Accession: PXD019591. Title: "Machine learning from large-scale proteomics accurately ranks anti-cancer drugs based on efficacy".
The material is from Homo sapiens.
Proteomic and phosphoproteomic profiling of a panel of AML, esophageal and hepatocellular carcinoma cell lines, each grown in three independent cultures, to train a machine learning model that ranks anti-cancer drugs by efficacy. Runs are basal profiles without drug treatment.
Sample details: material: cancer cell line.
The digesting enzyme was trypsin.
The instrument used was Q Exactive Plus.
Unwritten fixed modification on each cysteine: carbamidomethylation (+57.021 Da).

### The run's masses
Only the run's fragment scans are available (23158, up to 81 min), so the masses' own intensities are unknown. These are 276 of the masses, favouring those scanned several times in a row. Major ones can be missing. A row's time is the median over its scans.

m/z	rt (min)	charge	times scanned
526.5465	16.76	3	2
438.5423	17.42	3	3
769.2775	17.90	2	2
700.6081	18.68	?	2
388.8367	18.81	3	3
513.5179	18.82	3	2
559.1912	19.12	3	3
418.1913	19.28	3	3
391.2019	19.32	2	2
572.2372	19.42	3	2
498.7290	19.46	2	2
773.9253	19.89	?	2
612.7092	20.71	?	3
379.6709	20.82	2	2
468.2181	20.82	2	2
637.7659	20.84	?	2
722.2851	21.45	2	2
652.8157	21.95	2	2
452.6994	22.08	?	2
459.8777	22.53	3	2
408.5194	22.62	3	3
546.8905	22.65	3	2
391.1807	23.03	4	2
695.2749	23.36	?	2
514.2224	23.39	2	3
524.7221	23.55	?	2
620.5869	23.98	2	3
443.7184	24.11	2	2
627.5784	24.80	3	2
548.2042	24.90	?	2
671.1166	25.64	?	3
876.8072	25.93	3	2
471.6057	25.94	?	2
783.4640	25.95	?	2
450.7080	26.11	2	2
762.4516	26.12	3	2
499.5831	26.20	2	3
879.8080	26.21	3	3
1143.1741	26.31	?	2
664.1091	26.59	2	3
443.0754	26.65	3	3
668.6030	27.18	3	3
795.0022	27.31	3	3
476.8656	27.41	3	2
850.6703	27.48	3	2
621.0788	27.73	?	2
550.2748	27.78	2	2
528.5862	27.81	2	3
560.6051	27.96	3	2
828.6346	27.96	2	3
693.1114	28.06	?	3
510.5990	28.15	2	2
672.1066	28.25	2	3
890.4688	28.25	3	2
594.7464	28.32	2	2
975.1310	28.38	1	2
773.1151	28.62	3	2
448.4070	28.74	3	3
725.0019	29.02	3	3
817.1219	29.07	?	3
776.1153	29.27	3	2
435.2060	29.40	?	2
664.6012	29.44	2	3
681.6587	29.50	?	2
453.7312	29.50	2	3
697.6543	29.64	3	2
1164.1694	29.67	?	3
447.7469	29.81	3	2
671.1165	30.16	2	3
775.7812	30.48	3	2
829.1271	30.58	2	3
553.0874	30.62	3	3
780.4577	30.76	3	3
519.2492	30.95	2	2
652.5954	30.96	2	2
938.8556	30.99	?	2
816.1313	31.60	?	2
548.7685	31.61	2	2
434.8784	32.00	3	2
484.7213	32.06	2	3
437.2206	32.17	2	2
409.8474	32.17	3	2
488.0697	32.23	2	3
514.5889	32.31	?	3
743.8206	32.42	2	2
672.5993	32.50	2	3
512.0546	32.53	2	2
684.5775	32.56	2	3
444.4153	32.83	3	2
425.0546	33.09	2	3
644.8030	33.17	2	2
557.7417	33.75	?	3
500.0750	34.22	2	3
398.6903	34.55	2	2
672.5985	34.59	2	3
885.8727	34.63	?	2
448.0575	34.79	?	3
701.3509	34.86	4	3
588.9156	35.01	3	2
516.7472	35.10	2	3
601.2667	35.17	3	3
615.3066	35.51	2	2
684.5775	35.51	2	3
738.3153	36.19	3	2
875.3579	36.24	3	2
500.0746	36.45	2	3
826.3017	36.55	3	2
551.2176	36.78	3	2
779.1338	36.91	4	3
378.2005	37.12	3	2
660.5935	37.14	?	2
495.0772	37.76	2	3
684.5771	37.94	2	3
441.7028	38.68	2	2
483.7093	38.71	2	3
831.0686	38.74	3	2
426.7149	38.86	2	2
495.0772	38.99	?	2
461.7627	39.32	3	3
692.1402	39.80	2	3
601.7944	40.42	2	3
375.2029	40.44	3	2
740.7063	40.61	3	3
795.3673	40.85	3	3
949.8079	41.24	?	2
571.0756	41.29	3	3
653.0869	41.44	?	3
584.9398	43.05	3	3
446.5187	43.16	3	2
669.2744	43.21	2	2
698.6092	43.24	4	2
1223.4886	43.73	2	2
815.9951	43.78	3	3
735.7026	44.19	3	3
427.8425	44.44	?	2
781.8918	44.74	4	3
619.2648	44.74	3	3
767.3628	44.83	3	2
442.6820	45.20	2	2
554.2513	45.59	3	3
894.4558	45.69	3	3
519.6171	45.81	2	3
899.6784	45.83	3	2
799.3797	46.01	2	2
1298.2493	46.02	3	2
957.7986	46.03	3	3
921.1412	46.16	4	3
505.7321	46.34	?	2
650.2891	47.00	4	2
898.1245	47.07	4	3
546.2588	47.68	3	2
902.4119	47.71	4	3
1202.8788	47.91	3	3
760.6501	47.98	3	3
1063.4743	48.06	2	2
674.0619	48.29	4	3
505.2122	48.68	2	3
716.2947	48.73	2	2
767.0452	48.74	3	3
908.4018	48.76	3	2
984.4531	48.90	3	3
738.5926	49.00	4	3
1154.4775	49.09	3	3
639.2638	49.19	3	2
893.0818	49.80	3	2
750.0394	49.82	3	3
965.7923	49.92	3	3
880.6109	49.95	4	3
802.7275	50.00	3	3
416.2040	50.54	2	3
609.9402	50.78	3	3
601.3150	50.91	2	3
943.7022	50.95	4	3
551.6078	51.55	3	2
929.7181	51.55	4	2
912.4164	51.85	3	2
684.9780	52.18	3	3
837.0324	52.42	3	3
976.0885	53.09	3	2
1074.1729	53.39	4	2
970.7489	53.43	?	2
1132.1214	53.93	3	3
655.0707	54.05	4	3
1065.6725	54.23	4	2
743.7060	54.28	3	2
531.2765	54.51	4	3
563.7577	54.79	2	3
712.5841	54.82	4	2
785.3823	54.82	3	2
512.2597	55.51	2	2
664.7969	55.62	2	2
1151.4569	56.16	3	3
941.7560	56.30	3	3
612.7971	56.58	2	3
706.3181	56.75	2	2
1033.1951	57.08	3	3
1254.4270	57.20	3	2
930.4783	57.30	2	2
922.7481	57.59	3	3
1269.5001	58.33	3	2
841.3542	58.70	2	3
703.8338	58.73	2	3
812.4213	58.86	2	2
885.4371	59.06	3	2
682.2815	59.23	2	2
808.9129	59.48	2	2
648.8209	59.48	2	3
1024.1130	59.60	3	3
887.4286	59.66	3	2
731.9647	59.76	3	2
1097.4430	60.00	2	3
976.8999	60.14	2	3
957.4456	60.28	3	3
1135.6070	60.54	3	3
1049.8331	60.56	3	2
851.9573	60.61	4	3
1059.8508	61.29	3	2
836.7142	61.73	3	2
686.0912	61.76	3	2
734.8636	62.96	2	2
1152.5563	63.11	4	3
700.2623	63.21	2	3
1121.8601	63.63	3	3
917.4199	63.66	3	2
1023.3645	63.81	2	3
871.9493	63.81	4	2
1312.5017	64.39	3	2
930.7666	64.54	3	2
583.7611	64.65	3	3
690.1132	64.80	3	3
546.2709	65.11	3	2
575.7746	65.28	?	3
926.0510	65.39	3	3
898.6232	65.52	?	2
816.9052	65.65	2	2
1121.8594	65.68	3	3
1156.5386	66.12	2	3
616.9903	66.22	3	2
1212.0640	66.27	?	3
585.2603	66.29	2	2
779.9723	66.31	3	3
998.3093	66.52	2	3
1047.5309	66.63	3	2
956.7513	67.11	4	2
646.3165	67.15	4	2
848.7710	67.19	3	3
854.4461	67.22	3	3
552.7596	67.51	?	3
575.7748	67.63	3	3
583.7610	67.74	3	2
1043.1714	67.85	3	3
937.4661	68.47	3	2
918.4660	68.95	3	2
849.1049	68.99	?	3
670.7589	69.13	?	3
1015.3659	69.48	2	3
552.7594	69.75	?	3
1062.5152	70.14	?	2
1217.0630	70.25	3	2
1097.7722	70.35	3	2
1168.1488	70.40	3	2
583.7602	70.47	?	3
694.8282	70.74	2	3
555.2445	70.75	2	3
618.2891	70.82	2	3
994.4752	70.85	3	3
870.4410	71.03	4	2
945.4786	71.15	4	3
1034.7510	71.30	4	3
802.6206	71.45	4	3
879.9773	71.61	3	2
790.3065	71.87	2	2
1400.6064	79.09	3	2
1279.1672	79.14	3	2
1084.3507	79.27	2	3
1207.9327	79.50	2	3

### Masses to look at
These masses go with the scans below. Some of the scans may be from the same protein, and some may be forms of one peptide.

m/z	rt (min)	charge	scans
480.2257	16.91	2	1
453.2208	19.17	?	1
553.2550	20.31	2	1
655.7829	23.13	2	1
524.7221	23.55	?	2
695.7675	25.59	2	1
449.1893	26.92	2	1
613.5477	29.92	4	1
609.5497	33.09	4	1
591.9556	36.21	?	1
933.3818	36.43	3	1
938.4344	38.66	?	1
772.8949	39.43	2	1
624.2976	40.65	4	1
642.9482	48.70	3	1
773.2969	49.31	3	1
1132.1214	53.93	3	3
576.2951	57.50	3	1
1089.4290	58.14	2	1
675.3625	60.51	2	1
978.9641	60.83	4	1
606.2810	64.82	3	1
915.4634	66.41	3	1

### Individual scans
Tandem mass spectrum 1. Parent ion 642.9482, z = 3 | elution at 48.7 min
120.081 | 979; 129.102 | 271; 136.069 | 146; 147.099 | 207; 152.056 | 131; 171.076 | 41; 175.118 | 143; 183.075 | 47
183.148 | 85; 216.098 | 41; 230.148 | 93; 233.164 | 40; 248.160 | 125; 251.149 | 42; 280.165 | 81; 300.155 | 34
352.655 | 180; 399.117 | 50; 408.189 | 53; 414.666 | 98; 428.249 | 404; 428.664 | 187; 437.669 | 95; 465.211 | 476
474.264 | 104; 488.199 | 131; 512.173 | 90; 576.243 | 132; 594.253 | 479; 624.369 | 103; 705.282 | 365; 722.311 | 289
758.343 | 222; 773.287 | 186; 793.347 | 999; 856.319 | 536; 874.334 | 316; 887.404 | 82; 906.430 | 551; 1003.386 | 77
Marked peaks: 120.08 (imm F) | 129.10 (y1-H2O) | 216.10 (int(NT)) | 230.15 (b2) | 248.16 (y2) | 352.66 (y6-H2O 2+) | 408.19 (y3) | 428.66 (b7-H2O 2+) | 437.67 (b7 2+) | 465.21 (y4) | 512.17 (b4) | 576.24 (y5-H2O) | 594.25 (y5) | 705.28 (y6-NH3) | 722.31 (y6) | 773.29 (b6) | 793.35 (y7) | 856.32 (b7-H2O) | 874.33 (b7) | 906.43 (y8) | 1003.39 (b8-H2O)
Top hit: KTS(+79.97)DFNTFLAQEGCTK
Confidence: low, 60%
Runners-up: KT(+79.97)SDFNTFLAQEGCTK (low, 40%)
The site of the modification is ambiguous.
Source protein: Cysteine and histidine-rich domain-containing protein 1 (CHORDC1, Q9UHD1)

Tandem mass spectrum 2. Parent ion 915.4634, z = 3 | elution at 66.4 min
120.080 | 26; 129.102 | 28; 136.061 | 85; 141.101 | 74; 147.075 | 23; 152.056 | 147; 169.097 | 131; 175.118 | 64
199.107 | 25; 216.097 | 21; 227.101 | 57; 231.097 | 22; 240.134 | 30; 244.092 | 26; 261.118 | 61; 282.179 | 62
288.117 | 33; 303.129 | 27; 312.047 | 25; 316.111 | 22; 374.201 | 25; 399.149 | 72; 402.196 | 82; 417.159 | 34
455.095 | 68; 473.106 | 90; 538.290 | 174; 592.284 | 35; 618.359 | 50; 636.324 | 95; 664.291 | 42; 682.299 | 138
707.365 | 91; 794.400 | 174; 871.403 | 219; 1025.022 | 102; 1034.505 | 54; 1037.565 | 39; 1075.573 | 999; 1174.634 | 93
Marked peaks: 141.10 (int(PA-CO)) | 169.10 (int(PA)) | 175.12 (y1) | 199.11 (int(TP)) | 231.10 (int(ET)) | 240.13 (int(APA)) | 282.18 (int(PLA)) | 288.12 (a3) | 316.11 (b3) | 399.15 (b4-H2O) | 417.16 (b4) | 538.29 (y11 2+) | 636.32 (y6) | 664.29 (b7-H2O) | 682.30 (b7) | 707.37 (y7) | 794.40 (y8) | 1034.51 (b11) | 1075.57 (y11) | 1174.63 (y12)
Top hit: EGETPPAPAALSS(+79.97)PLAVPALSASSLSSR picked at isotope +1
Confidence: medium, 75%
Runners-up: EGETPPAPAALS(+79.97)SPLAVPALSASSLSSR picked at isotope +1 (very low, 15%)
The site of the modification is ambiguous.
Source protein: Zinc finger protein 692 (ZNF692, Q9BU19)

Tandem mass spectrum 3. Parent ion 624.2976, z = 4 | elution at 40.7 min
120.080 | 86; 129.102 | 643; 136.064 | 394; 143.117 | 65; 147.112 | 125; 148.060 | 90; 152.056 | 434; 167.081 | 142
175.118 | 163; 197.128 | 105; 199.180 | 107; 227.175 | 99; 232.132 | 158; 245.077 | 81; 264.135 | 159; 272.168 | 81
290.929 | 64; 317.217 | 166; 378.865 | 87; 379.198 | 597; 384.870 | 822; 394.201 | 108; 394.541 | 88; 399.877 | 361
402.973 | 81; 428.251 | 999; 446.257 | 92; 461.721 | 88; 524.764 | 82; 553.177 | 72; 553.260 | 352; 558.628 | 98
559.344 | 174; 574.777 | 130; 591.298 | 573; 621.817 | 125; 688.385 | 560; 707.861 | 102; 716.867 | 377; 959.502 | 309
Marked peaks: 129.10 (y1-H2O) | 147.11 (y1) | 317.22 (y3) | 428.25 (y4-H2O) | 446.26 (y4) | 559.34 (y5) | 688.39 (y6) | 959.50 (y9)
Top hit: KIKNENTEGS(+79.97)PQEDGVELEGLK
Confidence: medium, 80%
Runners-up: KIKNENT(+79.97)EGSPQEDGVELEGLK (very low, 10%)
The site of the modification is ambiguous.
Source protein: DNA topoisomerase 2-alpha (TOP2A, P11388)

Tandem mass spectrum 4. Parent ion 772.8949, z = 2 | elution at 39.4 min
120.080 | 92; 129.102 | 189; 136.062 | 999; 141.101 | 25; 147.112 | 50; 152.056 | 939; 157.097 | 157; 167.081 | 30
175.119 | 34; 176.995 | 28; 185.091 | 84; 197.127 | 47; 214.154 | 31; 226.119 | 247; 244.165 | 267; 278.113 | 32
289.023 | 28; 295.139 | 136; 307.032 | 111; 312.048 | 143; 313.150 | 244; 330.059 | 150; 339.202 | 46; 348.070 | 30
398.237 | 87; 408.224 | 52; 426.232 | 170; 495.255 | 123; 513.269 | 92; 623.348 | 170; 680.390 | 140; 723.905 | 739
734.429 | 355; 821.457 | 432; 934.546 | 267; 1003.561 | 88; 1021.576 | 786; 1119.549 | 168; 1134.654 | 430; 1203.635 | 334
Marked peaks: 129.10 (y1-H2O) | 147.11 (y1) | 157.10 (a2) | 167.08 (b2-H2O) | 185.09 (b2) | 226.12 (int(PQ)) | 244.17 (y2) | 295.14 (b3-H2O) | 313.15 (b3) | 339.20 (int(PQL)) | 398.24 (a4) | 408.22 (b4-H2O) | 426.23 (b4) | 495.26 (b5-H2O) | 513.27 (b5) | 680.39 (y13-H3PO4 2+) | 723.91 (parent-H3PO4 2+) | 734.43 (y7-H3PO4) | 821.46 (y8-H3PO4) | 934.55 (y9-H3PO4) | 1021.58 (y10-H3PO4) | 1119.55 (y10) | 1134.65 (y11-H3PO4) | 1203.64 (b12-H3PO4)
Top hit: SPQLSLSPRPAS(+79.97)PK
Confidence: fairly high, 95%
Source protein: Protein Wiz (WIZ, O95785)

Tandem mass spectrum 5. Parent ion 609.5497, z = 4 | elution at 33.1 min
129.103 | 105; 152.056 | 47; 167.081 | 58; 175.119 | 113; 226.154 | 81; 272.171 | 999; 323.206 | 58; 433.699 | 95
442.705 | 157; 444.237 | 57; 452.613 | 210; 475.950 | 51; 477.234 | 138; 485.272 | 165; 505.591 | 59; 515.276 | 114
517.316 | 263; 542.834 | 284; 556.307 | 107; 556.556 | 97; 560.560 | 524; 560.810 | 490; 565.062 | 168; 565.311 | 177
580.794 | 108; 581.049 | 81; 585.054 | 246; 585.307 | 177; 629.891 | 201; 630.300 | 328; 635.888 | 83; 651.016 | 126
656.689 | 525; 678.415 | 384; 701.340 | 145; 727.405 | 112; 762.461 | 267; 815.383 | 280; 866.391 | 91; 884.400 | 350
Marked peaks: 175.12 (y1) | 226.15 (int(PK)) | 272.17 (y2) | 323.21 (int(PPK)) | 442.71 (b9-H3PO4 2+) | 444.24 (b4) | 485.27 (y12 3+) | 515.28 (b5) | 517.32 (y9-H3PO4 2+) | 585.05 (parent-H3PO4 4+) | 585.31 (parent-H3PO4 4+ iso1) | 629.89 (y11-H3PO4 2+) | 630.30 (b6) | 678.42 (y12-H3PO4 2+) | 701.34 (b7) | 727.41 (y12 2+) | 815.38 (b8) | 884.40 (b9-H3PO4)
Top hit: RVGMADANS(+79.97)PPKPLSKPRT(+79.97)PR
Confidence: medium, 80%
Runners-up: RVGMADANS(+79.97)PPKPLS(+79.97)KPRTPR (very low, 15%)
The site of the modification is ambiguous.
Source protein: DNA (cytosine-5)-methyltransferase 1 (DNMT1, P26358)

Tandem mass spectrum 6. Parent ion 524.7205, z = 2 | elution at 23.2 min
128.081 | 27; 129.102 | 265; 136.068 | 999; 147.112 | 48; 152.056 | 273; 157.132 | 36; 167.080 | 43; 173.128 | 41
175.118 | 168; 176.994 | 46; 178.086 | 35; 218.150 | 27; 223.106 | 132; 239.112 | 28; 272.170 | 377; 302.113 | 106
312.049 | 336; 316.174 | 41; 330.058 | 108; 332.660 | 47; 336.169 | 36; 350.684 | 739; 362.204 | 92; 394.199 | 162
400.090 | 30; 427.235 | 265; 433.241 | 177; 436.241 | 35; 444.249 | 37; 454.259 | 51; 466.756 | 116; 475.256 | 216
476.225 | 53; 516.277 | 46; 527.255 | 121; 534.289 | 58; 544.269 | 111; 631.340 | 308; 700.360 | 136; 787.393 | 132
Marked peaks: 129.10 (y1-H2O) | 147.11 (y1) | 218.15 (y2) | 223.11 (a2) | 316.17 (y7 2+) | 350.68 (y8-H3PO4 2+) | 362.20 (y4) | 394.20 (y9-H3PO4 2+) | 400.09 (b3-H2O) | 433.24 (y5) | 516.28 (y6-H2O) | 534.29 (y6) | 631.34 (y7) | 700.36 (y8-H3PO4) | 787.39 (y9-H3PO4)
Top hit: YSS(+79.97)PTAGSAK
Confidence: high, 98%
Source protein: Retinoblastoma-like protein 1 (RBL1, P28749)

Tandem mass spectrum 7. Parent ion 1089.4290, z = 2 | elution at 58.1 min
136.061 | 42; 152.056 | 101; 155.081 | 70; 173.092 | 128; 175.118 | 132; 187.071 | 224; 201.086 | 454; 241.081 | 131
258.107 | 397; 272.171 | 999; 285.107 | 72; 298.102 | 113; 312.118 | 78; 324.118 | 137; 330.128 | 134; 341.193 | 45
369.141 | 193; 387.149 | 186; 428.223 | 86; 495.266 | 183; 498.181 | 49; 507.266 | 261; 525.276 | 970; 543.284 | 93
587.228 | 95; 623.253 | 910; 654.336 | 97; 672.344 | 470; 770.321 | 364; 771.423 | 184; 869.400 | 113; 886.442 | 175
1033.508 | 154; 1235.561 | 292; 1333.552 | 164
Marked peaks: 173.09 (a2) | 175.12 (y1) | 187.07 (int(EG)) | 201.09 (b2) | 258.11 (b3) | 272.17 (y2) | 312.12 (int(EAE-H2O)) | 330.13 (int(EAE)) | 341.19 (y3-H3PO4) | 369.14 (b4-H2O) | 387.15 (b4) | 428.22 (y4-H3PO4) | 525.28 (y5-H3PO4) | 587.23 (b6) | 623.25 (y5) | 672.34 (y6-H3PO4) | 770.32 (y6) | 886.44 (y8-H3PO4) | 1033.51 (y9-H3PO4) | 1235.56 (y11-H3PO4) | 1333.55 (y11)
Top hit: AEGEAEEESDFDVFPSS(+79.97)PR
Confidence: high, 98%
Source protein: Hsp90 co-chaperone Cdc37-like 1 (CDC37L1, Q7L3B6)

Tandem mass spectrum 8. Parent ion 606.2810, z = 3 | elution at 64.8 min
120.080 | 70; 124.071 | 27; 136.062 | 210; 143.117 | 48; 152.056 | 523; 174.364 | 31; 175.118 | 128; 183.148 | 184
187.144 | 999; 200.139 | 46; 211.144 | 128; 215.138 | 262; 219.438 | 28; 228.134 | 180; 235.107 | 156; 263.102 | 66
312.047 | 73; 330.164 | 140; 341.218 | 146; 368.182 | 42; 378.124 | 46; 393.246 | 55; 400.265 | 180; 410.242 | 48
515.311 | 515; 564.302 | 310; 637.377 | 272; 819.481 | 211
Marked peaks: 120.08 (imm F) | 175.12 (y1) | 183.15 (int(PL-CO)) | 187.14 (a2) | 211.14 (int(PL)) | 215.14 (b2) | 235.11 (int(DF-CO)) | 263.10 (int(DF)) | 330.16 (b3) | 368.18 (y6 2+) | 400.27 (y3) | 564.30 (y10-H3PO4 2+) | 637.38 (y6-H3PO4)
Top hit: TLDFDPLLS(+79.97)PAS(+79.97)PKR
Confidence: fairly high, 90%
Source protein: Akirin-2 (AKIRIN2, Q53H80)

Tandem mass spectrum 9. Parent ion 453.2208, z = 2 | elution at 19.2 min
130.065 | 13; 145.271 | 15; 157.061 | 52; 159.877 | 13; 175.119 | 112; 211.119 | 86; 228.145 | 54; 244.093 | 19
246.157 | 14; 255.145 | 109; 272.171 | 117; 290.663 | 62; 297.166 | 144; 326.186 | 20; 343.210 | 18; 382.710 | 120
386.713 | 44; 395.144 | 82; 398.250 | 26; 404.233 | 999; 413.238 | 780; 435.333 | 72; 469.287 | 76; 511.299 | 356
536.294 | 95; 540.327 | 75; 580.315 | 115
Marked peaks: 175.12 (y1) | 211.12 (b2-NH3) | 228.15 (b2) | 255.15 (y2-NH3) | 272.17 (y2) | 290.66 (y6-H3PO4 2+) | 297.17 (b3-H3PO4) | 326.19 (y3-NH3) | 343.21 (y3) | 395.14 (b3) | 404.23 (parent-H3PO4 2+) | 511.30 (y5) | 536.29 (b6-H3PO4) | 580.32 (y6-H3PO4)
Top hit: ARS(+79.97)PAAPR
Confidence: high, 99%
Source protein: GAS2-like protein 1 (GAS2L1, Q99501)

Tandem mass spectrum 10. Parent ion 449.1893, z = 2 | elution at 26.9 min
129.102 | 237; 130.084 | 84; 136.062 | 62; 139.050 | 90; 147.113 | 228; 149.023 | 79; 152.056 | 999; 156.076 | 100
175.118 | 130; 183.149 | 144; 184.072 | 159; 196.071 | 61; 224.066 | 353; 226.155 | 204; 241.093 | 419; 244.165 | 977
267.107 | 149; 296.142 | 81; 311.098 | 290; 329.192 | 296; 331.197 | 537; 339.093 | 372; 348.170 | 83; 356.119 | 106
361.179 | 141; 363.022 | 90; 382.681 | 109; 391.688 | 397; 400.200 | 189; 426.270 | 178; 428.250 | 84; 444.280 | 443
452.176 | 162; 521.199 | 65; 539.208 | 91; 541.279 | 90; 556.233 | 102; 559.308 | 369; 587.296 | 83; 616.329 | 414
Marked peaks: 129.10 (y1-H2O) | 130.08 (y1-NH3) | 147.11 (y1) | 184.07 (b2-H3PO4) | 226.16 (y2-H2O) | 241.09 (b3-H3PO4) | 244.17 (y2) | 331.20 (y3) | 356.12 (b4-H3PO4) | 400.20 (parent-H3PO4 2+) | 426.27 (y4-H2O) | 444.28 (y4) | 556.23 (b6-H3PO4) | 559.31 (y5) | 616.33 (y6)
Top hit: S(+79.97)NGDLSPK
Confidence: high, 99%
Source protein: MARCKS-related protein (MARCKSL1, P49006)

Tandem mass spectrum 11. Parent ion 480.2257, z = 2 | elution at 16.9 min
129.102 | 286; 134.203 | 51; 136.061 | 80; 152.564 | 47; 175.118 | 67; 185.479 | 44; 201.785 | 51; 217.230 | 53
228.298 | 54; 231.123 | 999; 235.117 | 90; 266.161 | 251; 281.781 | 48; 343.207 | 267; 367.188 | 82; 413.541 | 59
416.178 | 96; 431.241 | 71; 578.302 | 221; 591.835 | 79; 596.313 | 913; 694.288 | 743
Marked peaks: 175.12 (y1) | 235.12 (int(HP)) | 266.16 (b2) | 343.21 (y3) | 367.19 (y7-H3PO4 2+) | 416.18 (y7 2+) | 596.31 (y6-H3PO4) | 694.29 (y6)
Top hit: KHPSS(+79.97)PAR
Confidence: medium, 80%
Runners-up: KHPS(+79.97)SPAR (very low, 15%)
The site of the modification is ambiguous.
Source protein: Targeting protein for Xklp2 (TPX2, Q9ULW0)

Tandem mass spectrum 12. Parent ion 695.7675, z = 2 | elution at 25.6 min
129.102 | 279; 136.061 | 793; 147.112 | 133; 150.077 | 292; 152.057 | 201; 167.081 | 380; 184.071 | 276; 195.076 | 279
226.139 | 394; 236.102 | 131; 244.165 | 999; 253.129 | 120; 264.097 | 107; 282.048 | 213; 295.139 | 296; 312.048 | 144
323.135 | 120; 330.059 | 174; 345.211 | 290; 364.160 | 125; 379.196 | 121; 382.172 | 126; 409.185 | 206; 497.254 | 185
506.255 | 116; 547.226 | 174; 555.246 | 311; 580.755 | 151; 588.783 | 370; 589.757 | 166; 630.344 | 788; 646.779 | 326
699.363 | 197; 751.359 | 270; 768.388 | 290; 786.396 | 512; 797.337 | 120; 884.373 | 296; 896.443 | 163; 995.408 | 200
Marked peaks: 129.10 (y1-H2O) | 147.11 (y1) | 184.07 (b2-H3PO4) | 244.17 (y2) | 282.05 (b2) | 345.21 (y3) | 409.19 (b4-H3PO4) | 506.26 (y10-H3PO4 2+) | 555.25 (y10 2+) | 589.76 (y11-H3PO4 2+) | 630.34 (y6) | 646.78 (parent-H3PO4 2+) | 699.36 (y7-H3PO4) | 786.40 (y8-H3PO4) | 797.34 (y7) | 884.37 (y8) | 995.41 (y9-NH3)
Top hit: NS(+79.97)PQSS(+79.97)PTSTPK
Confidence: high, 98%
Source protein: Influenza virus NS1A-binding protein (IVNS1ABP, Q9Y6Y0)

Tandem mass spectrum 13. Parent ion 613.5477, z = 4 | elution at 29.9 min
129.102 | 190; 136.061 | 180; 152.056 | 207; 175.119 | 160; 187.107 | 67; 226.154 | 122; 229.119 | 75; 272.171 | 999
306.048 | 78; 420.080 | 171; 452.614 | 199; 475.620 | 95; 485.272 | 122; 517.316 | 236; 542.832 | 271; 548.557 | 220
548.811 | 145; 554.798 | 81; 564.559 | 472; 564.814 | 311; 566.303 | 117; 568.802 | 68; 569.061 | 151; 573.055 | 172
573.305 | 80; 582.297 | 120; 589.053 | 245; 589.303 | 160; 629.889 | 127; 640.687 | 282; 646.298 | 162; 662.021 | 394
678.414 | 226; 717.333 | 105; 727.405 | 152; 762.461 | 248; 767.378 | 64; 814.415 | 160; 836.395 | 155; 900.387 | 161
Marked peaks: 175.12 (y1) | 272.17 (y2) | 485.27 (y12 3+) | 517.32 (y9-H3PO4 2+) | 566.30 (y9 2+) | 582.30 (b6-CH4SO) | 589.05 (parent-H3PO4 4+) | 589.30 (parent-H3PO4 4+ iso1) | 629.89 (y11-H3PO4 2+) | 646.30 (b6) | 678.41 (y12-H3PO4 2+) | 717.33 (b7) | 727.41 (y12 2+) | 767.38 (b8-CH4SO)
Top hit: RVGM(+15.99)ADANS(+79.97)PPKPLSKPRT(+79.97)PR
Confidence: medium, 75%
Runners-up: RVGM(+15.99)ADANS(+79.97)PPKPLS(+79.97)KPRTPR (very low, 15%)
The site of the modification is ambiguous.
Source protein: DNA (cytosine-5)-methyltransferase 1 (DNMT1, P26358)

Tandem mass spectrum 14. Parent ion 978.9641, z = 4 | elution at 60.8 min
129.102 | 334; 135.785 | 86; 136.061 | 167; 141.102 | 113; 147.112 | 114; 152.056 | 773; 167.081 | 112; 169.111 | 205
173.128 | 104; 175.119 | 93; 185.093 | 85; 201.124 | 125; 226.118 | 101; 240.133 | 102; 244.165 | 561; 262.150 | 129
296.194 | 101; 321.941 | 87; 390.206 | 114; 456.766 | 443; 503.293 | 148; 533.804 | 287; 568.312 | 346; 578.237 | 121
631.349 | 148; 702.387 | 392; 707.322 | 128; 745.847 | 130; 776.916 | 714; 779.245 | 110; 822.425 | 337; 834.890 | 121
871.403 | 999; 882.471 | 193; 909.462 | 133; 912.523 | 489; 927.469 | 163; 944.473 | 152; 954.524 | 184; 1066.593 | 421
Marked peaks: 167.08 (int(PS-H2O)) | 173.13 (a2) | 175.12 (y1) | 185.09 (int(PS)) | 201.12 (b2) | 226.12 (int(PQ)) | 240.13 (int(APA)) | 262.15 (y2) | 296.19 (b3-H2O) | 390.21 (y3) | 456.77 (y8 2+) | 503.29 (y4) | 533.80 (y10 2+) | 568.31 (y11-H3PO4 2+) | 631.35 (y5) | 702.39 (y6) | 745.85 (y13 2+) | 822.43 (y16-H3PO4 2+) | 871.40 (y16 2+) | 909.46 (b10-H2O) | 912.52 (y8) | 927.47 (b10) | 1066.59 (y10)
Top hit: VTLEGPSATAPASS(+79.97)PGLAKPQMPPGPCS(+79.97)PGPLAQLQSR
Confidence: medium, 65%
Runners-up: VTLEGPSATAPAS(+79.97)SPGLAKPQMPPGPCS(+79.97)PGPLAQLQSR (very low, 15%)
The site of the modification is ambiguous.
Source protein: Coiled-coil and C2 domain-containing protein 1A (CC2D1A, Q6P1N0)

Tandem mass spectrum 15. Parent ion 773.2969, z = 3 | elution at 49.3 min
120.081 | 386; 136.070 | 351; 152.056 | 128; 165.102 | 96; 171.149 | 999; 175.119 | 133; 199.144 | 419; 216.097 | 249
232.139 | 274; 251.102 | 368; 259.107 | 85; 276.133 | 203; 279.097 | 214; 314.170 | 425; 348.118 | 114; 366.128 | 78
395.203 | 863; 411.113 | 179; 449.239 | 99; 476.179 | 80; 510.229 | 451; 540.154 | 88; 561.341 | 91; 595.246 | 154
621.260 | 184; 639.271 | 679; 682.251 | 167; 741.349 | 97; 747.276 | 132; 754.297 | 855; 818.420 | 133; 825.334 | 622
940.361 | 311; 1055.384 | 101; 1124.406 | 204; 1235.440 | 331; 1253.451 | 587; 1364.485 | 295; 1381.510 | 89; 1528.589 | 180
Marked peaks: 120.08 (imm F) | 171.15 (a2) | 175.12 (y1) | 199.14 (b2) | 216.10 (int(SQ)) | 232.14 (y2) | 251.10 (int(YS)) | 276.13 (int(QF)) | 279.10 (int(DY)) | 314.17 (b3) | 348.12 (int(DYS-H2O)) | 366.13 (int(DYS)) | 395.20 (y3) | 510.23 (y4) | 621.26 (y5-H2O) | 639.27 (y5) | 754.30 (y6) | 825.33 (y7) | 940.36 (y8) | 1055.38 (y9) | 1124.41 (y10-H3PO4) | 1253.45 (y11-H3PO4) | 1381.51 (y12-H3PO4) | 1528.59 (y13-H3PO4)
Top hit: VVDYSQFQES(+79.97)DDADEDYGR
Confidence: high, 99%
Source protein: Nuclear ubiquitous casein and cyclin-dependent kinase substrate 1 (NUCKS1, Q9H1E3)

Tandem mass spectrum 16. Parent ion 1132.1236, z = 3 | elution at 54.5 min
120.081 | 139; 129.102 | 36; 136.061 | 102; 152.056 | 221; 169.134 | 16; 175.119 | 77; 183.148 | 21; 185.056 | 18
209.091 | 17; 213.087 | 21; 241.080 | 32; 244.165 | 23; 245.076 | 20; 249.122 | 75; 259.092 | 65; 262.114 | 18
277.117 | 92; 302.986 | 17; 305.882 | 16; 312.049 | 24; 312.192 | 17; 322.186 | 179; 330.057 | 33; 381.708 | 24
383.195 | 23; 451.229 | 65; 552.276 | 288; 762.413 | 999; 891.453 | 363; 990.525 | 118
Marked peaks: 120.08 (imm F) | 175.12 (y1) | 241.08 (int(EE-H2O)) | 245.08 (int(DE)) | 249.12 (a2) | 259.09 (int(EE)) | 277.12 (b2) | 312.19 (int(PIT)) | 322.19 (y2) | 381.71 (y6 2+) | 451.23 (y3) | 552.28 (y4) | 762.41 (y6) | 891.45 (y7) | 990.53 (y8)
Top hit: FEEES(+79.97)KEPVADEEEEDSDDDVEPITEFR
Confidence: low, 45%
Runners-up: FEEESKEPVADEEEEDS(+79.97)DDDVEPITEFR (low, 45%)
The site of the modification is ambiguous.
Source protein: Methylosome subunit pICln (CLNS1A, P54105)

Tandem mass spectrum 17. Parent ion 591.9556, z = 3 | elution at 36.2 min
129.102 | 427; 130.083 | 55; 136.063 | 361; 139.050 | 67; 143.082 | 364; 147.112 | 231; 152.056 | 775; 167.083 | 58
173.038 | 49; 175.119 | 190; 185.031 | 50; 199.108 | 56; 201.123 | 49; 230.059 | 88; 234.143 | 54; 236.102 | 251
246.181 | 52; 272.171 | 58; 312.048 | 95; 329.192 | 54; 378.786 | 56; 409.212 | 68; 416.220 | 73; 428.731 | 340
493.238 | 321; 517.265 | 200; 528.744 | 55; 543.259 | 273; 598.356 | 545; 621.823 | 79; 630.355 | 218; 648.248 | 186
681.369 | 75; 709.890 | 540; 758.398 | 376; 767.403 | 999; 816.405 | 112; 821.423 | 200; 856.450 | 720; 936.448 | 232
Marked peaks: 129.10 (y1-H2O) | 143.08 (b2) | 147.11 (y1) | 246.18 (y2) | 598.36 (y6) | 709.89 (y15-H3PO4 2+) | 767.40 (y16-H3PO4 2+)
Top hit: AADGGERPLAAS(+79.97)PPGTVK
Confidence: fairly high, 90%
Source protein: Protein Wiz (WIZ, O95785)

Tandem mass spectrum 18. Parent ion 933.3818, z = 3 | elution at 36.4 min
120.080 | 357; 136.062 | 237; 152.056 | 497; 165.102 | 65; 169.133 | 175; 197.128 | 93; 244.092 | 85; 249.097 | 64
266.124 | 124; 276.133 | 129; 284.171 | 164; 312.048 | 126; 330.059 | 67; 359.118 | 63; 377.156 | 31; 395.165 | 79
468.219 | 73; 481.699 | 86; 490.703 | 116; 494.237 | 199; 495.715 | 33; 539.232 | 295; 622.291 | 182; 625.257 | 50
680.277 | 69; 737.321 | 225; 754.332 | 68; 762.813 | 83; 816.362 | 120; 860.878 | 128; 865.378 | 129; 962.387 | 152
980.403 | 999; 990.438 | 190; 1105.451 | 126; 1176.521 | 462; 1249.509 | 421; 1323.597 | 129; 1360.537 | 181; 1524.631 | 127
Marked peaks: 120.08 (imm F) | 169.13 (int(PV-CO)) | 197.13 (int(PV)) | 244.09 (int(QD)) | 249.10 (b2-NH3) | 266.12 (b2) | 276.13 (int(FQ)) | 284.17 (y2) | 359.12 (int(DQD)) | 377.16 (b3-H2O) | 395.17 (b3) | 468.22 (y4-H3PO4) | 481.70 (b8-H2O 2+) | 490.70 (b8 2+) | 494.24 (b4) | 495.72 (y9-H3PO4 2+) | 539.23 (b9 2+) | 622.29 (b5) | 625.26 (y12-H3PO4 2+) | 737.32 (b6) | 762.81 (y14-H3PO4 2+) | 816.36 (y7-H3PO4) | 860.88 (y16-H3PO4 2+) | 865.38 (b7) | 962.39 (b8-H2O) | 980.40 (b8) | 990.44 (y9-H3PO4) | 1105.45 (y10-H3PO4) | 1176.52 (b10) | 1249.51 (y12-H3PO4) | 1323.60 (b11) | 1524.63 (y14-H3PO4)
Top hit: HQEVQDQDPVFQGSDSSGYQS(+79.97)DHK
Confidence: fairly high, 95%
Source protein: DNA-directed RNA polymerase I subunit RPA43 (POLR1F, Q3B726)

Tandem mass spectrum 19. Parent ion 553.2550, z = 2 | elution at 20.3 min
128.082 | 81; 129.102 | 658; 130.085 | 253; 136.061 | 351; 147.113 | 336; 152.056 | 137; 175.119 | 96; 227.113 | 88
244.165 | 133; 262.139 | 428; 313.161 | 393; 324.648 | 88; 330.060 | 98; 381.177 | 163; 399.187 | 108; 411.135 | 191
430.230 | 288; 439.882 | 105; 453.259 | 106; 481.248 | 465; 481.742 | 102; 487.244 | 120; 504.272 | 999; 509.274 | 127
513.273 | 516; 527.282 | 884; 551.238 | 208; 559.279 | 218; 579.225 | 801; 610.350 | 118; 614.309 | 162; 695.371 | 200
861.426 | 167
Marked peaks: 129.10 (y1-H2O) | 130.09 (y1-NH3) | 147.11 (y1) | 227.11 (b2-NH3) | 262.14 (y2) | 313.16 (b3-H3PO4) | 381.18 (int(PPAD)) | 411.14 (b3) | 430.23 (y4) | 481.25 (b5-H3PO4) | 509.27 (y5-H2O) | 527.28 (y5) | 579.23 (b5) | 695.37 (y7) | 861.43 (b9-H3PO4)
Top hit: SRS(+79.97)PAPPADK
Confidence: fairly high, 95%
Source protein: Nuclear receptor corepressor 2 (NCOR2, Q9Y618)

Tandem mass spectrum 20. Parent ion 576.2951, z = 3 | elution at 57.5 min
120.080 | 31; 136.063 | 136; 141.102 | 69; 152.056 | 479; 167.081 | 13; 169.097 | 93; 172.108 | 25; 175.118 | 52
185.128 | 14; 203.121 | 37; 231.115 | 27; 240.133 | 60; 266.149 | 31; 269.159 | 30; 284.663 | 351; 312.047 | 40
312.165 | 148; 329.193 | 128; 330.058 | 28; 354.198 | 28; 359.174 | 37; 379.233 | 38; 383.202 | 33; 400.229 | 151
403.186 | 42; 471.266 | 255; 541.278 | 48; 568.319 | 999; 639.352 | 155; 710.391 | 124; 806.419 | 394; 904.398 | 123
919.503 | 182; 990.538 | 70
Marked peaks: 141.10 (int(PA-CO)) | 169.10 (int(PA)) | 175.12 (y1) | 185.13 (int(AL)) | 203.12 (a2) | 231.12 (b2) | 240.13 (int(AAP)) | 266.15 (int(PPA)) | 284.66 (y6 2+) | 312.17 (y3-NH3) | 329.19 (y3) | 359.17 (b3) | 379.23 (int(PPAL)) | 383.20 (y4-NH3) | 400.23 (y4) | 471.27 (y5) | 541.28 (b5-H3PO4) | 568.32 (y6) | 639.35 (y7) | 710.39 (y8) | 806.42 (b8-H3PO4) | 904.40 (b8) | 919.50 (b9-H3PO4) | 990.54 (b10-H3PO4)
Top hit: MVQLS(+79.97)PPALAAPAAPGR
Confidence: high, 99%
Source protein: T-cell acute lymphocytic leukemia protein 1 (TAL1, P17542)

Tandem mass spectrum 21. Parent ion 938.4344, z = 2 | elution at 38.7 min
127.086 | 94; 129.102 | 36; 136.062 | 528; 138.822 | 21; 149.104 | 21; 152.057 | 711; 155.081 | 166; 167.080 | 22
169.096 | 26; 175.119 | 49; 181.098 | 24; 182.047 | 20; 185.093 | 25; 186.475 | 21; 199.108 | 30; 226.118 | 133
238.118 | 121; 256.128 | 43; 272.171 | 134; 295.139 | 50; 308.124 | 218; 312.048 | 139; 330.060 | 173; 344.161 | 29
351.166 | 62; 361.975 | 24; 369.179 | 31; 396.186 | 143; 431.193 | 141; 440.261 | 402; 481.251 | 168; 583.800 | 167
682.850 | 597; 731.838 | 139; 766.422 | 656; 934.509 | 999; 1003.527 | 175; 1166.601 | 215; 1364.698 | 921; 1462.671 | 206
Marked peaks: 127.09 (a2) | 155.08 (b2) | 169.10 (int(PA)) | 175.12 (y1) | 181.10 (int(TP-H2O)) | 199.11 (int(TP)) | 226.12 (b3) | 238.12 (int(PAS-H2O)) | 256.13 (int(PAS)) | 272.17 (y2) | 295.14 (b4-H2O) | 396.19 (b5-H2O) | 440.26 (y4) | 583.80 (y11-H3PO4 2+) | 682.85 (y13-H3PO4 2+) | 731.84 (y13 2+) | 766.42 (y7) | 934.51 (y9) | 1003.53 (y10-H3PO4) | 1166.60 (y11-H3PO4) | 1364.70 (y13-H3PO4) | 1462.67 (y13)
Top hit: GPASTPTYS(+79.97)PAPTQPAPR
Confidence: high, 99%
Source protein: Coiled-coil and C2 domain-containing protein 1A (CC2D1A, Q6P1N0)

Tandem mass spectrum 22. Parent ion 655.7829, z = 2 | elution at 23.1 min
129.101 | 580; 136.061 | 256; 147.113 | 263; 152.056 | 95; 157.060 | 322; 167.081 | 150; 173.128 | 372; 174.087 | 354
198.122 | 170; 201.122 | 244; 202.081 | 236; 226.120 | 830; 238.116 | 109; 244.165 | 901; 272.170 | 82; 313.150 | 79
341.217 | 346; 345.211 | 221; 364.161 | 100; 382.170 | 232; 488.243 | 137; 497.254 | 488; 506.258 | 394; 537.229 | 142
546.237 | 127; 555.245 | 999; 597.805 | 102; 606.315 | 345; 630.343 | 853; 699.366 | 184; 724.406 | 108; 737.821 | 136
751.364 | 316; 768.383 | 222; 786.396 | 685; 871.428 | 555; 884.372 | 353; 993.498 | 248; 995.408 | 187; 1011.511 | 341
Relative to scan 12, this peptide measures about 79.97 Da lighter. Shared peaks include scan 12's y1, y2, y3, y6, y8 and y10 2+. Moved by the same mass: scan 12's b2 to 202.08.
Marked peaks: 129.10 (y1-H2O) | 147.11 (y1) | 174.09 (a2) | 198.12 (int(PQ-CO)) | 202.08 (b2) | 226.12 (int(PQ)) | 244.17 (y2) | 313.15 (int(SPQ)) | 345.21 (y3) | 506.26 (y10-H3PO4 2+) | 546.24 (y10-H2O 2+) | 555.25 (y10 2+) | 630.34 (y6) | 699.37 (y7-H3PO4) | 786.40 (y8-H3PO4) | 884.37 (y8) | 995.41 (y9-NH3) | 1011.51 (y10-H3PO4)
Top hit: NSPQSS(+79.97)PTSTPK
Confidence: high, 98%
Source protein: Influenza virus NS1A-binding protein (IVNS1ABP, Q9Y6Y0)

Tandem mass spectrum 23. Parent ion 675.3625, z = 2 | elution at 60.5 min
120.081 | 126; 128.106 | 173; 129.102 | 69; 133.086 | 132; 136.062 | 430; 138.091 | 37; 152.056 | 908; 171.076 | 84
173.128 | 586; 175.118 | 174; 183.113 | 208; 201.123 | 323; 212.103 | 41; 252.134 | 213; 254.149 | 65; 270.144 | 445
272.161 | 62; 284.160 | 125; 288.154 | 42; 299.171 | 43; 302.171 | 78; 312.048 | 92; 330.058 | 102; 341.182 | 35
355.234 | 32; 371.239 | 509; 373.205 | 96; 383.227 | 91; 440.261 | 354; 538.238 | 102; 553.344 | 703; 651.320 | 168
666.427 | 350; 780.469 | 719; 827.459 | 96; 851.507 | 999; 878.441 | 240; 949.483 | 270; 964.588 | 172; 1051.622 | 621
Marked peaks: 173.13 (a2) | 175.12 (y1) | 183.11 (b2-H2O) | 201.12 (b2) | 254.15 (int(SLA-H2O)) | 270.14 (b3-H2O) | 272.16 (int(SLA)) | 284.16 (int(TSL-H2O)) | 288.15 (b3) | 299.17 (int(LAN)) | 302.17 (int(TSL)) | 371.24 (y3) | 373.21 (int(TSLA)) | 383.23 (b4-H2O) | 440.26 (y4-H3PO4) | 538.24 (y4) | 553.34 (y5-H3PO4) | 651.32 (y5) | 666.43 (y6-H3PO4) | 780.47 (y7-H3PO4) | 851.51 (y8-H3PO4) | 878.44 (y7) | 949.48 (y8) | 964.59 (y9-H3PO4) | 1051.62 (y10-H3PO4)
Top hit: VTSLANLIS(+79.97)PVR
Confidence: high, 99%
Source protein: Neuroepithelial cell-transforming gene 1 protein (NET1, Q7Z628)

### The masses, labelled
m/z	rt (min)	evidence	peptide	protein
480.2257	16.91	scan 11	KHPSS(+79.97)PAR (site uncertain)	TPX2
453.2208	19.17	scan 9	ARS(+79.97)PAAPR	GAS2L1
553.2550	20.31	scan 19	SRS(+79.97)PAPPADK	NCOR2
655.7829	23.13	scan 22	NSPQSS(+79.97)PTSTPK	IVNS1ABP
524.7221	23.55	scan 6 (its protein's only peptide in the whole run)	YSS(+79.97)PTAGSAK	RBL1 (rests on one peptide)
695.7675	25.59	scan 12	NS(+79.97)PQSS(+79.97)PTSTPK	IVNS1ABP
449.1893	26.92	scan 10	S(+79.97)NGDLSPK	MARCKSL1
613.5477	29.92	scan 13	RVGM(+15.99)ADANS(+79.97)PPKPLSKPRT(+79.97)PR (site uncertain)	DNMT1
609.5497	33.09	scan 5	RVGMADANS(+79.97)PPKPLSKPRT(+79.97)PR (site uncertain)	DNMT1
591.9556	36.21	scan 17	AADGGERPLAAS(+79.97)PPGTVK	WIZ
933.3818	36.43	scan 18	HQEVQDQDPVFQGSDSSGYQS(+79.97)DHK	POLR1F
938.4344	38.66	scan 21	GPASTPTYS(+79.97)PAPTQPAPR	CC2D1A
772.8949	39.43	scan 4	SPQLSLSPRPAS(+79.97)PK	WIZ
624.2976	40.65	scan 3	KIKNENTEGS(+79.97)PQEDGVELEGLK (site uncertain)	TOP2A
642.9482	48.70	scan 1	KTS(+79.97)DFNTFLAQEGCTK (site uncertain)	CHORDC1
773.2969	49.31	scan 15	VVDYSQFQES(+79.97)DDADEDYGR	NUCKS1
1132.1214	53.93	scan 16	FEEES(+79.97)KEPVADEEEEDSDDDVEPITEFR (site uncertain)	CLNS1A
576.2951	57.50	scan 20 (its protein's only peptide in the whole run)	MVQLS(+79.97)PPALAAPAAPGR	TAL1 (rests on one peptide)
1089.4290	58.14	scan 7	AEGEAEEESDFDVFPSS(+79.97)PR	CDC37L1
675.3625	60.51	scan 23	VTSLANLIS(+79.97)PVR	NET1
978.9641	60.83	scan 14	VTLEGPSATAPASS(+79.97)PGLAKPQMPPGPCS(+79.97)PGPLAQLQSR (site uncertain)	CC2D1A
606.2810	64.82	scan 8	TLDFDPLLS(+79.97)PAS(+79.97)PKR	AKIRIN2
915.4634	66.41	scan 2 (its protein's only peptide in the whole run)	EGETPPAPAALSS(+79.97)PLAVPALSASSLSSR picked at isotope +1 (site uncertain)	ZNF692 (rests on one peptide)

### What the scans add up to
- Scans 4 and 17: 2 peptides of Protein Wiz (WIZ, O95785). These scans cover residues 1006-1019 and 1506-1523 of its 1651 residues.
- Scans 14 and 21: 2 peptides of Coiled-coil and C2 domain-containing protein 1A (CC2D1A, Q6P1N0). These scans cover residues 200-217 and 226-263 of its 951 residues.